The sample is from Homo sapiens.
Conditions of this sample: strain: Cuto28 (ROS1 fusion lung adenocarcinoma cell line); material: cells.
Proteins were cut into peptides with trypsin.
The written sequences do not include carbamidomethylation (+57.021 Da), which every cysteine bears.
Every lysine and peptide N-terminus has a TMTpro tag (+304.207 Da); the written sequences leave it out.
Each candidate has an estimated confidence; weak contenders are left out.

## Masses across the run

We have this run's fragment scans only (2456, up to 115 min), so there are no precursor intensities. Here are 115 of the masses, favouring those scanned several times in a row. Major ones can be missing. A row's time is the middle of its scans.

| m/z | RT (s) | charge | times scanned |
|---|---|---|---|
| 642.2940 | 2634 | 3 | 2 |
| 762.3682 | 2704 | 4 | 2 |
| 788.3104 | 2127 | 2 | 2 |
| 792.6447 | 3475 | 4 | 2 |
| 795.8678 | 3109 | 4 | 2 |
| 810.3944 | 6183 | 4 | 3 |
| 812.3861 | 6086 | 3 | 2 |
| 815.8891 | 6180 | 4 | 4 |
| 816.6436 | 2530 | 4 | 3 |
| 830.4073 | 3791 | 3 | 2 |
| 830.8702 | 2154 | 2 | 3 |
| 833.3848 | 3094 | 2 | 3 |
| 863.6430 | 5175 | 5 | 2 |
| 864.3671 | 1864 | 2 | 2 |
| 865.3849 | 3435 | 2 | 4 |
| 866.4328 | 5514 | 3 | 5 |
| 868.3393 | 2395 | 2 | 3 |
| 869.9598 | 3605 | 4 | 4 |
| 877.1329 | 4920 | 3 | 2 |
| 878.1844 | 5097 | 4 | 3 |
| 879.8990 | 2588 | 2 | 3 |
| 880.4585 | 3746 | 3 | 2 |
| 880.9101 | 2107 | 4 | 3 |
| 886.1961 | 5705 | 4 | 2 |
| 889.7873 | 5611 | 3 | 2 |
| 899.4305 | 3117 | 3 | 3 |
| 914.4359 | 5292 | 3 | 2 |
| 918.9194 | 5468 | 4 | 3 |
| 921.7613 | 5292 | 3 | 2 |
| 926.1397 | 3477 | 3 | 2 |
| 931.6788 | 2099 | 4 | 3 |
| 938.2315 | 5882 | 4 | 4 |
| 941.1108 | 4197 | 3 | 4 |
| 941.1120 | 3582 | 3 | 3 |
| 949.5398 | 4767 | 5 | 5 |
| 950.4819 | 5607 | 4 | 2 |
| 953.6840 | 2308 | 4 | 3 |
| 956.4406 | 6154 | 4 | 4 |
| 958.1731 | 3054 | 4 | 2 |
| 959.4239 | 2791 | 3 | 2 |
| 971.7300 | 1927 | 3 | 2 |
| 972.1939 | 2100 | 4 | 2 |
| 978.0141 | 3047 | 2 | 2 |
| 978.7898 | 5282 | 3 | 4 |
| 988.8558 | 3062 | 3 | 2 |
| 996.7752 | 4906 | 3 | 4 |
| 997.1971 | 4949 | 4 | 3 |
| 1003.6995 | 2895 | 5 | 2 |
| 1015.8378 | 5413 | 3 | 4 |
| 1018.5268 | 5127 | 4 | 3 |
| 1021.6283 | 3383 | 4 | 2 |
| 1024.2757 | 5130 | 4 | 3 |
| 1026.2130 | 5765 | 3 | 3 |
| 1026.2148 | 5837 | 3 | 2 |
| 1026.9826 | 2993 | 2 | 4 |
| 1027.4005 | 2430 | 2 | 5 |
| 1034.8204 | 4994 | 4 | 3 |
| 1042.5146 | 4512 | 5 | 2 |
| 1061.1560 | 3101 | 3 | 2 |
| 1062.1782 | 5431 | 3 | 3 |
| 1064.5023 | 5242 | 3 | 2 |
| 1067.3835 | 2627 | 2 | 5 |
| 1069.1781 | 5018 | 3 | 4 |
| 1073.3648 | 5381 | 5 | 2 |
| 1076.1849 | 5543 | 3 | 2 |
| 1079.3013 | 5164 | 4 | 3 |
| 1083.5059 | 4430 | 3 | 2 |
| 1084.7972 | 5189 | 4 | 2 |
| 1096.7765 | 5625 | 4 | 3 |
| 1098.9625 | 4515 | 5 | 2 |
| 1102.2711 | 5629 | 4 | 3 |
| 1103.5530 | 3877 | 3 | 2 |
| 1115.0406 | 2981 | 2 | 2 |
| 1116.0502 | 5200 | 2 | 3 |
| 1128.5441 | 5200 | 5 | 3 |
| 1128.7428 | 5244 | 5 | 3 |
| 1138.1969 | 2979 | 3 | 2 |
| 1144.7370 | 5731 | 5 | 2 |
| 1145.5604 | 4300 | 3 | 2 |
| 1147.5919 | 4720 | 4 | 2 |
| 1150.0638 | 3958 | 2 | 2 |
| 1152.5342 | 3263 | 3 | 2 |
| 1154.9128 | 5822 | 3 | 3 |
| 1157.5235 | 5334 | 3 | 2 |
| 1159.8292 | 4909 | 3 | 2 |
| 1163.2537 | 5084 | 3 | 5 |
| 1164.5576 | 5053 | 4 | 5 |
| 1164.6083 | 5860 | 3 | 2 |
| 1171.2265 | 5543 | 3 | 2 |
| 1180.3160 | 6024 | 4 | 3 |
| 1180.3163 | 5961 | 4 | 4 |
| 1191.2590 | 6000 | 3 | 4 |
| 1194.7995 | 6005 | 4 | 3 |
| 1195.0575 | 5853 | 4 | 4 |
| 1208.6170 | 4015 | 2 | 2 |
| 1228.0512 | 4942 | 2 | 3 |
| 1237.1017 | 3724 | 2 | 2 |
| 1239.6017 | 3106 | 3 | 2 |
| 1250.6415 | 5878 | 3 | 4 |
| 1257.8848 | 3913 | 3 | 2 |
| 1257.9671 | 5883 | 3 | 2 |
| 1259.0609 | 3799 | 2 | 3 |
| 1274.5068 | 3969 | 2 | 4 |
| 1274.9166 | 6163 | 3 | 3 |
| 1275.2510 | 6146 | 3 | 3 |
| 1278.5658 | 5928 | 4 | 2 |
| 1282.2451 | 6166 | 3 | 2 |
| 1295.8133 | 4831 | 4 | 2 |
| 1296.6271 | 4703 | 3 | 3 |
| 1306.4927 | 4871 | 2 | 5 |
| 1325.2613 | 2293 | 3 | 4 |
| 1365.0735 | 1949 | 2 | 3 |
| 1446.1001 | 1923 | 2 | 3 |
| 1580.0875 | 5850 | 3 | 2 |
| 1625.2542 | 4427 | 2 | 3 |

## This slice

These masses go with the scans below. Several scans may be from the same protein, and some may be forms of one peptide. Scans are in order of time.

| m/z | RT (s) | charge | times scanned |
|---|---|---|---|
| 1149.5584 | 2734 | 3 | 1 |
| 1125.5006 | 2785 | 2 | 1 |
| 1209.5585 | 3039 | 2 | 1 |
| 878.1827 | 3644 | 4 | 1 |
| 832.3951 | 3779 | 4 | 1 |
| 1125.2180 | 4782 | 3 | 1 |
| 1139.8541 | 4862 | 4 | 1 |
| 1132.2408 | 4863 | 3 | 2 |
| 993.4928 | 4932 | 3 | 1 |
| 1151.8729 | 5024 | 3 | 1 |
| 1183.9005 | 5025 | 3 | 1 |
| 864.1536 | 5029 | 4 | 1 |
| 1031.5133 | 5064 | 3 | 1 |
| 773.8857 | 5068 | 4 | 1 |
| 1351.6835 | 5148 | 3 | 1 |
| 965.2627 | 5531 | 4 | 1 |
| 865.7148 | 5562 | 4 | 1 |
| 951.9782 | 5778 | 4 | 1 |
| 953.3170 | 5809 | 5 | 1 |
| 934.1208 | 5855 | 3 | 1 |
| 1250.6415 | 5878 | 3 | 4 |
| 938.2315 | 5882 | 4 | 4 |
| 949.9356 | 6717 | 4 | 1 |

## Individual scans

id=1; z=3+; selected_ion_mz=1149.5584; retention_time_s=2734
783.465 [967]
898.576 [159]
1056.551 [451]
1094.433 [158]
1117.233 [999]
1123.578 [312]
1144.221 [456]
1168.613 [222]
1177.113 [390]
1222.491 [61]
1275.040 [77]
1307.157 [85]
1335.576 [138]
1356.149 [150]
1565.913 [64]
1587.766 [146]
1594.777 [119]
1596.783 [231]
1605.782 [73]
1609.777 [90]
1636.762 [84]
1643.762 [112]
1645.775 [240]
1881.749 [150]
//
Interpretation: TSQDY(ph)DQLPSCSDGSQAPARPPKPR
Match confidence: strong
Annotation: 783.47: y12++, 898.58: y5, 1056.55: y17++, 1094.43: b6, 1168.61: y19-NH3++, 1177.11: y19++, 1222.49: b7, 1275.04: b20++, 1335.58: b8, 1356.15: y21++, 1565.91: y12, 1636.76: b24++, 1881.75: b13

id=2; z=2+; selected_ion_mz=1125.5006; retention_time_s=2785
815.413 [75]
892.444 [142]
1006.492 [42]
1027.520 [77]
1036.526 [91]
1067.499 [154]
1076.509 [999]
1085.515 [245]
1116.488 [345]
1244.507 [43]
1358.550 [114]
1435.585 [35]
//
Interpretation: MQNHGY(ph)ENPTY(ph)K
Match confidence: strong
Annotation: 815.41: b4, 892.44: y4, 1006.49: y5, 1076.51: precursor-H3PO4++, 1116.49: precursor-H2O++, 1244.51: b7, 1358.55: b8, 1435.59: y8

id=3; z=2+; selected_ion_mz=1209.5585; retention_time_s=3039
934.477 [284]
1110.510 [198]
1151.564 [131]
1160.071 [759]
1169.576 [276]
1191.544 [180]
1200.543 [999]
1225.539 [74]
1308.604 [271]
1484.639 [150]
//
Interpretation: TGVAGEDMQDNSGTY(ph)GK
Match confidence: weak
Annotation: 934.48: b7, 1110.51: y7, 1200.54: precursor-H2O++, 1225.54: y8, 1308.60: b10, 1484.64: y10

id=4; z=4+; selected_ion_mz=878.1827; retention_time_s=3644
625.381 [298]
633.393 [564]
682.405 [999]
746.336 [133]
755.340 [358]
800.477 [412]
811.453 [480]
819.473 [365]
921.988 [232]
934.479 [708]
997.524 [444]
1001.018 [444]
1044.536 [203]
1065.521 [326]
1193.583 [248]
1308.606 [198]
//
Interpretation: TGVAGEDMQDNSGTY(ph)GKIWEGSSK
Match confidence: very strong
Annotation: 625.38: y3, 633.39: b4, 682.41: y4, 800.48: y9++, 811.45: y5, 921.99: y10++, 934.48: b7, 997.52: y6, 1001.02: y12++, 1044.54: y13++, 1065.52: b8, 1193.58: b9, 1308.61: b10

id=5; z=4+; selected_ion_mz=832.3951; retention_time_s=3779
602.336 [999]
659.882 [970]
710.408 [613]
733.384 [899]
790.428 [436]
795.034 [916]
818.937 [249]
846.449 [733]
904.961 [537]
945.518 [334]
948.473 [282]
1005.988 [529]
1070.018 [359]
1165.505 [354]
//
Interpretation: SYKAPYTCGGDSDQY(ph)VLMSSPVGR
Match confidence: strong
Annotation: 659.88: b6++, 710.41: b7++, 790.43: b8++, 818.94: b9++, 846.45: y8, 904.96: b11++, 945.52: y9, 948.47: b12++, 1005.99: b13++, 1070.02: b14++

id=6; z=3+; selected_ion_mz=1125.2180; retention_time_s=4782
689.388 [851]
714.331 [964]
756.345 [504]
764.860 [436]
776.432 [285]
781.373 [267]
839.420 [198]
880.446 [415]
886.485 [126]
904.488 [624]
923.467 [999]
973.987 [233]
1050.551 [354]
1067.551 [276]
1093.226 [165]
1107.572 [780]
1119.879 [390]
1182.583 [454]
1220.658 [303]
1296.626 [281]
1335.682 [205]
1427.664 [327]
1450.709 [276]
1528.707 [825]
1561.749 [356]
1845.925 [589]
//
Interpretation: GPVMSQYDNMTPAVQDDLGGIY(ph)VIHLR
Match confidence: very strong
Annotation: 776.43: b5, 781.37: y13-NH3++, 839.42: y14++, 880.45: y6, 886.49: b6-H2O, 904.49: b6, 923.47: y16++, 973.99: y17++, 1050.55: y8, 1067.55: b7, 1107.57: y9, 1182.58: b8, 1220.66: y10, 1296.63: b9, 1335.68: y11, 1427.66: b10, 1450.71: y12, 1528.71: b11, 1561.75: y13-NH3, 1845.93: y16

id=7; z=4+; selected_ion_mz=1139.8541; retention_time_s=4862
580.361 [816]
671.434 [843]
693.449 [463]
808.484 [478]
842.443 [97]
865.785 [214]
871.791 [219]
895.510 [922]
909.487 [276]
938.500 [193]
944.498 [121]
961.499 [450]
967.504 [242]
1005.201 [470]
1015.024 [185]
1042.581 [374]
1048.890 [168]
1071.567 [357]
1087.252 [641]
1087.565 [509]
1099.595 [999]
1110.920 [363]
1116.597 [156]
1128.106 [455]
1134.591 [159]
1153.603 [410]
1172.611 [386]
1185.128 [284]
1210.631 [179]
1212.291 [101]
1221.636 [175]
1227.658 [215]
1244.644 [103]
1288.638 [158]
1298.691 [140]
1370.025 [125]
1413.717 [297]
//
Interpretation: KGKDGEY(ph)EELLNSSSISSLLDAQGFSDLEK
Match confidence: strong
Annotation: 580.36: y2, 671.43: b4++, 693.45: y3, 808.48: y4, 895.51: y5, 1015.02: b9++, 1042.58: y6, 1071.57: b10++, 1099.60: y7, 1128.11: b11++, 1185.13: b12++, 1210.63: y8-NH3, 1227.66: y8, 1288.64: b27+++, 1298.69: y9, 1413.72: y10

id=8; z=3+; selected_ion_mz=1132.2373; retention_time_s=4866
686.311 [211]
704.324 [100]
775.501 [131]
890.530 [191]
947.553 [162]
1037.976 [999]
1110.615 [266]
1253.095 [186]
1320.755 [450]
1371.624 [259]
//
Interpretation: FIPIN(deam)GYPIPPGYAAFPAAHYQPT(ph)GPPR
Match confidence: strong
Annotation: 686.31: y12++, 775.50: b4, 890.53: b5, 947.55: b6, 1037.98: y19++, 1110.62: b7, 1253.10: y23++, 1320.76: b9, 1371.62: y12

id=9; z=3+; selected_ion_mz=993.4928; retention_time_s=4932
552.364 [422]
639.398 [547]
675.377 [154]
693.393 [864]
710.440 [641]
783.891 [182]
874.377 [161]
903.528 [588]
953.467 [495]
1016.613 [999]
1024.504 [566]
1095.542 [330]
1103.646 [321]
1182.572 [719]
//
Interpretation: VASMPLISSTCDMVSAAY(ph)ASTK
Match confidence: very strong
Annotation: 552.36: y2, 639.40: y3, 675.38: b4-H2O, 693.39: b4, 710.44: y4, 903.53: b6, 953.47: y5, 1016.61: b7, 1024.50: y6, 1095.54: y7, 1103.65: b8, 1182.57: y8

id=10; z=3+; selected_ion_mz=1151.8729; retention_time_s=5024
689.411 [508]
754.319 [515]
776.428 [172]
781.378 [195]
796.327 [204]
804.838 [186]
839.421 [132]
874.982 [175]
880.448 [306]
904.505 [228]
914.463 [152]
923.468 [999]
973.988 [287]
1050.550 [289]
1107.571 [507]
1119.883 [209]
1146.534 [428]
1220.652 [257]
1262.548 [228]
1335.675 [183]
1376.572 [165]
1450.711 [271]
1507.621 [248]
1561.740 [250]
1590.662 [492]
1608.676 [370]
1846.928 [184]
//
Relative to scan 6, this peptide measures about 79.96 Da heavier. Shared peaks include scan 6's y8, y9, y10, y11, y12, y14++, y16++ and y17++. Moved by the same mass: that scan's b8 to 1262.55, b9 to 1376.57, b10 to 1507.62, b11 to 1608.68.
Interpretation: GPVMSQY(ph)DNMTPAVQDDLGGIY(ph)VIHLR
Match confidence: very strong
Annotation: 776.43: b5, 781.38: y13-NH3++, 839.42: y14++, 880.45: y6, 914.46: y16-H2O++, 923.47: y16++, 973.99: y17++, 1050.55: y8, 1107.57: y9, 1220.65: y10, 1262.55: b8, 1335.68: y11, 1376.57: b9, 1450.71: y12, 1507.62: b10, 1561.74: y13-NH3, 1590.66: b11-H2O, 1608.68: b11

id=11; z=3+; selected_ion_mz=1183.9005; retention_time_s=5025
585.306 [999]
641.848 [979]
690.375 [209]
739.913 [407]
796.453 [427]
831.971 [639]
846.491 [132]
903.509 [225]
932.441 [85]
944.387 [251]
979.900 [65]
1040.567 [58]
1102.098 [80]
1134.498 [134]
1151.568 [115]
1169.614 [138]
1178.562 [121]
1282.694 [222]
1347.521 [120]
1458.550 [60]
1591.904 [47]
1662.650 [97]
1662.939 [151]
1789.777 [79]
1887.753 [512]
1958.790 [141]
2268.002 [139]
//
Interpretation: ELDALGHELPVLAPQWEGY(ph)DELQTDGNR
Match confidence: strong
Annotation: 585.31: b8++, 641.85: b9++, 690.38: b10++, 739.91: b11++, 796.45: b12++, 831.97: b13++, 846.49: b5, 903.51: b6, 932.44: y8, 944.39: y15++, 979.90: y16++, 1040.57: b7, 1102.10: b17++, 1134.50: y19++, 1169.61: b8, 1282.69: b9, 1347.52: y11, 1458.55: y12-H2O, 1591.90: b12, 1662.65: y13, 1662.94: b13, 1887.75: y15, 1958.79: y16, 2268.00: y19

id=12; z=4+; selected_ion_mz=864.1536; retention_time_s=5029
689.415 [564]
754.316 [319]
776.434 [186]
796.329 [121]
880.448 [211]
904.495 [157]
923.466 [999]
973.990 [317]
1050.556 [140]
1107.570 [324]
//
Same neutral mass as scan 10, at another charge and at about the same time. The peaks in common include scan 10's b5, y6, y8, y9, y16++ and y17++.
Interpretation: GPVMSQY(ph)DNMTPAVQDDLGGIY(ph)VIHLR
Match confidence: moderate
Also possible: GPVMSQYDNMT(ph)PAVQDDLGGIY(ph)VIHLR (very weak)
Annotation under the best match: 776.43: b5, 880.45: y6, 904.50: b6, 923.47: y16++, 973.99: y17++, 1050.56: y8, 1107.57: y9

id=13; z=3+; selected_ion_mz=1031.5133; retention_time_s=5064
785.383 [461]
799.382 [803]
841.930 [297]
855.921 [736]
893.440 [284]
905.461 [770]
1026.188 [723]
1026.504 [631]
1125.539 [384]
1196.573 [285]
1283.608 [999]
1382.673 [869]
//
Interpretation: LTTPTY(ph)GDLNHLVSATMSGVTTCLR
Match confidence: moderate
Also possible: LTT(ph)PTYGDLNHLVSATMSGVTTCLR (very weak)
Annotation under the best match: 799.38: b11++, 855.92: b12++, 905.46: b13++, 1026.50: b16-NH3++, 1125.54: y10, 1196.57: y11, 1283.61: y12, 1382.67: y13

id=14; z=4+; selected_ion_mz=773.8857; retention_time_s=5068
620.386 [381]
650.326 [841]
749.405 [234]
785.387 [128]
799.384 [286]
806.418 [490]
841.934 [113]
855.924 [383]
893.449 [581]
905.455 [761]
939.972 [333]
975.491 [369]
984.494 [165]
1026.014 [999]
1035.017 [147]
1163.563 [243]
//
Interpretation: LTTPTY(ph)GDLNHLVSATMSGVTTCLR
Match confidence: strong
Annotation: 620.39: b3, 650.33: y5, 749.41: y6, 799.38: b11++, 806.42: y7, 855.92: b12++, 893.45: y8, 905.46: b13++, 939.97: b14-H2O++, 975.49: b15-H2O++, 984.49: b15++, 1026.01: b16-H2O++, 1035.02: b16++, 1163.56: b19-H2O++

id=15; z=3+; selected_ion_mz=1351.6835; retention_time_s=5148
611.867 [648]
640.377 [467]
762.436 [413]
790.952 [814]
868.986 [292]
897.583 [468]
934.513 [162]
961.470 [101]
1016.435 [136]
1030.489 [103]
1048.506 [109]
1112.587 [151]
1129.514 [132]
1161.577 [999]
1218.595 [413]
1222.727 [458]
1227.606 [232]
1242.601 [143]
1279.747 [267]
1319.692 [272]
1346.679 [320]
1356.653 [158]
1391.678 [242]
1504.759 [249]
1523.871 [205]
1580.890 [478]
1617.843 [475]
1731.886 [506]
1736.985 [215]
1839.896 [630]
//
Interpretation: APPCSGSSITEIINPNY(ph)MGVGPFGPPMPLHVK
Match confidence: strong
Annotation: 611.87: y8++, 640.38: y9++, 762.44: y11++, 790.95: y12++, 868.99: y14++, 897.58: y5, 934.51: y15++, 961.47: b7, 1030.49: b8-H2O, 1048.51: b8, 1161.58: b9, 1218.60: y19++, 1222.73: y8, 1279.75: y9, 1391.68: b11, 1504.76: b12, 1523.87: y11, 1580.89: y12, 1617.84: b13, 1731.89: b14, 1736.99: y14

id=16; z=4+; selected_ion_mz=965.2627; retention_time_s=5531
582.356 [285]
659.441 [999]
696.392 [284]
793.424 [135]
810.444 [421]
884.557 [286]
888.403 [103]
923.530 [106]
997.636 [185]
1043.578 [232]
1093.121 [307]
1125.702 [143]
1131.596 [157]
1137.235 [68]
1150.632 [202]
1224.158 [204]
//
Interpretation: LGLAPQIQDLY(ph)GKVDFTEEEINNMK
Match confidence: very strong
Annotation: 582.36: y2, 659.44: b4, 696.39: y3, 793.42: y4-NH3, 810.44: y4, 884.56: b6, 923.53: y5, 997.64: b7, 1043.58: b13++, 1093.12: b14++, 1125.70: b8, 1131.60: y14++, 1150.63: b15++, 1224.16: b16++

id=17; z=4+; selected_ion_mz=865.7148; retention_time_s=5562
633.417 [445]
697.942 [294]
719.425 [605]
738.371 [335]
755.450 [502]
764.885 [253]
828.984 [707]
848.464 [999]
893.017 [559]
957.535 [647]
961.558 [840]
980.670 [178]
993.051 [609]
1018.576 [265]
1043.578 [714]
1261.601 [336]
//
Interpretation: ETAIELGY(ph)LTAEQFDEWVKPK
Match confidence: very strong
Annotation: 633.42: y5++, 697.94: y6++, 719.43: b4, 755.45: y7++, 828.98: y8++, 848.46: b5, 893.02: y9++, 957.54: y10++, 961.56: b6, 980.67: y3, 993.05: y11++, 1018.58: b7, 1043.58: y12++, 1261.60: b8

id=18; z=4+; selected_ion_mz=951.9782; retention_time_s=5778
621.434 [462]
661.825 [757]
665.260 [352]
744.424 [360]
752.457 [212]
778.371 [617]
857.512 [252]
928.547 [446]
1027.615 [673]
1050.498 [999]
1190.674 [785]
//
Interpretation: NVPEIAVYPAFEAPPQY(ph)VLPTY(ph)EMAVK
Match confidence: strong
Annotation: 621.43: y3, 661.83: y8++, 744.42: b4, 857.51: b5, 928.55: b6, 1027.62: b7, 1050.50: y14++, 1190.67: b8

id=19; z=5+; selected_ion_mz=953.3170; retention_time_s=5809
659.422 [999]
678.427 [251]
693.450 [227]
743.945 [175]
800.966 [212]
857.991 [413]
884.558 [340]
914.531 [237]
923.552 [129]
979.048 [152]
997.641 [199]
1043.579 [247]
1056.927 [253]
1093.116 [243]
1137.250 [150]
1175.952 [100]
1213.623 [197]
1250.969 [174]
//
Relative to scan 16, this peptide measures about 904.53 Da heavier. Shared peaks include scan 16's b6, b7, b13++ and b14++.
Interpretation: LGLAPQIQDLY(ph)GKVDFTEEEINNMKTELEK
Match confidence: strong
Annotation: 678.43: y6++, 693.45: y3, 743.95: y7++, 800.97: y8++, 857.99: y9++, 884.56: b6, 914.53: y10++, 923.55: y5, 979.05: y11++, 997.64: b7, 1043.58: b13++, 1093.12: b14++, 1137.25: y20+++

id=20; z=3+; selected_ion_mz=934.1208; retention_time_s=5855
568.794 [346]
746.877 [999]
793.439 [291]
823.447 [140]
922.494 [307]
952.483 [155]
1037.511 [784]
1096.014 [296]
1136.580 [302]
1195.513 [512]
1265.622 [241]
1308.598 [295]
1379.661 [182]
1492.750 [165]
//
Interpretation: EVPYEDVENLIY(ph)ENVAAIQAH
Match confidence: very strong
Annotation: 793.44: b4, 823.45: y8, 952.48: y9, 1037.51: b6, 1136.58: b7, 1195.51: y10, 1265.62: b8, 1308.60: y11, 1379.66: b9, 1492.75: b10

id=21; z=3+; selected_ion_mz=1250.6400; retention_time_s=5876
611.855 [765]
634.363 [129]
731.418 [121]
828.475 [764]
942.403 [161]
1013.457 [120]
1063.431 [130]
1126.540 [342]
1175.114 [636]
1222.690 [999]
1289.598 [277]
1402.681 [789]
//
Interpretation: TPSDY(ph)DLLIPPLGEDAFDALPPSLPPPPPPAR
Match confidence: weak
Also possible: T(ph)PSDYDLLIPPLGEDAFDALPPSLPPPPPPAR (very weak)
Annotation under the best match: 611.86: y12++, 634.36: y6, 731.42: y7, 828.48: y8, 1063.43: b6, 1222.69: y12, 1289.60: b8, 1402.68: b9

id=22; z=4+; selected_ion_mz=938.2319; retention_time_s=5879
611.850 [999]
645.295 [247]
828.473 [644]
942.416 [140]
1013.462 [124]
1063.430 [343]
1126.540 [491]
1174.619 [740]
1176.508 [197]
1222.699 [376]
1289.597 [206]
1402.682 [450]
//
Interpretation: TPSDY(ph)DLLIPPLGEDAFDALPPSLPPPPPPAR
Match confidence: weak
Annotation: 611.85: y12++, 828.47: y8, 1063.43: b6, 1174.62: y23++, 1176.51: b7, 1222.70: y12, 1289.60: b8, 1402.68: b9

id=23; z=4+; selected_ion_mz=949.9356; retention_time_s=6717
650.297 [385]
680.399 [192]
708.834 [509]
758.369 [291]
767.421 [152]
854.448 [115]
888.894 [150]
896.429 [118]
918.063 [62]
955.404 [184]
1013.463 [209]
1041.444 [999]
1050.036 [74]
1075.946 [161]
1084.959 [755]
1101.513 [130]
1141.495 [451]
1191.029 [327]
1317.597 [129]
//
Interpretation: EVFSSCSSEVVLSGDDEEY(ph)QRIY(ph)TTK
Match confidence: strong
Annotation: 680.40: b3, 767.42: b4, 854.45: b5, 888.89: y10-H2O++, 896.43: y4, 955.40: y11++, 1041.44: y13++, 1075.95: y14-H2O++, 1084.96: y14++, 1101.51: b7, 1141.50: y15++, 1191.03: y16++, 1317.60: b9

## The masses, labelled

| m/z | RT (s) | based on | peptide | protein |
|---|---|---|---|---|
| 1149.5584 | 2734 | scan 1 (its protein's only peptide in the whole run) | TSQDY(ph)DQLPSCSDGSQAPARPPKPR | CBLB (rests on one peptide) |
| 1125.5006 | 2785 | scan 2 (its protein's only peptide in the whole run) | MQNHGY(ph)ENPTY(ph)K | APLP2 (rests on one peptide) |
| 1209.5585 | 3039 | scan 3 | TGVAGEDMQDNSGTY(ph)GK (uncertain) | PRKCD, if the peptide is right |
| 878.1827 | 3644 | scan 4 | TGVAGEDMQDNSGTY(ph)GKIWEGSSK | PRKCD |
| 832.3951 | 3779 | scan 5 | SYKAPYTCGGDSDQY(ph)VLMSSPVGR | IRS2 |
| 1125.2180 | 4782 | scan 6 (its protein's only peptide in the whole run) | GPVMSQYDNMTPAVQDDLGGIY(ph)VIHLR | ARHGAP32 (rests on one peptide) |
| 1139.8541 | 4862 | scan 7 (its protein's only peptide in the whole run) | KGKDGEY(ph)EELLNSSSISSLLDAQGFSDLEK | PPFIBP1 (rests on one peptide) |
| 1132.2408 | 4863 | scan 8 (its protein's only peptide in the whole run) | FIPIN(deam)GYPIPPGYAAFPAAHYQPT(ph)GPPR | ROR1 (rests on one peptide) |
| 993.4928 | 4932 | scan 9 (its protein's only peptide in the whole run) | VASMPLISSTCDMVSAAY(ph)ASTK | PLIN3 (rests on one peptide) |
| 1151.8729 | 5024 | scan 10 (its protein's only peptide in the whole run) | GPVMSQY(ph)DNMTPAVQDDLGGIY(ph)VIHLR | ARHGAP32 (rests on one peptide) |
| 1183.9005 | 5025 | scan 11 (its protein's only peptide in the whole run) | ELDALGHELPVLAPQWEGY(ph)DELQTDGNR | BID (rests on one peptide) |
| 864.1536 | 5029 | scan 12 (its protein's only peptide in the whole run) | GPVMSQY(ph)DNMTPAVQDDLGGIY(ph)VIHLR (site uncertain) | ARHGAP32 (rests on one peptide) |
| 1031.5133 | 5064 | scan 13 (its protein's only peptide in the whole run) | LTTPTY(ph)GDLNHLVSATMSGVTTCLR (site uncertain) | TUBB4A (or a close relative) (rests on one peptide) |
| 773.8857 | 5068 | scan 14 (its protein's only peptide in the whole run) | LTTPTY(ph)GDLNHLVSATMSGVTTCLR | TUBB4A (or a close relative) (rests on one peptide) |
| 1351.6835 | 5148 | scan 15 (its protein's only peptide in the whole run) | APPCSGSSITEIINPNY(ph)MGVGPFGPPMPLHVK | INPP5D (rests on one peptide) |
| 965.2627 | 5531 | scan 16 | LGLAPQIQDLY(ph)GKVDFTEEEINNMK | IQGAP1 |
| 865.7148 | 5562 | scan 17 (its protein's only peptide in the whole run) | ETAIELGY(ph)LTAEQFDEWVKPK | FH (rests on one peptide) |
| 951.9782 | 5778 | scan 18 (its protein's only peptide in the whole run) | NVPEIAVYPAFEAPPQY(ph)VLPTY(ph)EMAVK | LAPTM4A (rests on one peptide) |
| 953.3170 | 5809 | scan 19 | LGLAPQIQDLY(ph)GKVDFTEEEINNMKTELEK | IQGAP1 |
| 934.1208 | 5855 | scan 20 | EVPYEDVENLIY(ph)ENVAAIQAH | PTPRH |
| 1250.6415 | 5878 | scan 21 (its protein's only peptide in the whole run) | TPSDY(ph)DLLIPPLGEDAFDALPPSLPPPPPPAR (uncertain) | CBLB, if the peptide is right (rests on one peptide) |
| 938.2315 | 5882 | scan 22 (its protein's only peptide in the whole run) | TPSDY(ph)DLLIPPLGEDAFDALPPSLPPPPPPAR (uncertain) | CBLB, if the peptide is right (rests on one peptide) |
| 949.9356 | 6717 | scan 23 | EVFSSCSSEVVLSGDDEEY(ph)QRIY(ph)TTK | AHNAK |

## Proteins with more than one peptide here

- Scans 16 and 19: 2 peptides of Ras GTPase-activating-like protein IQGAP1 (IQGAP1, P46940). These scans cover residues 162-191 of its 1657 residues.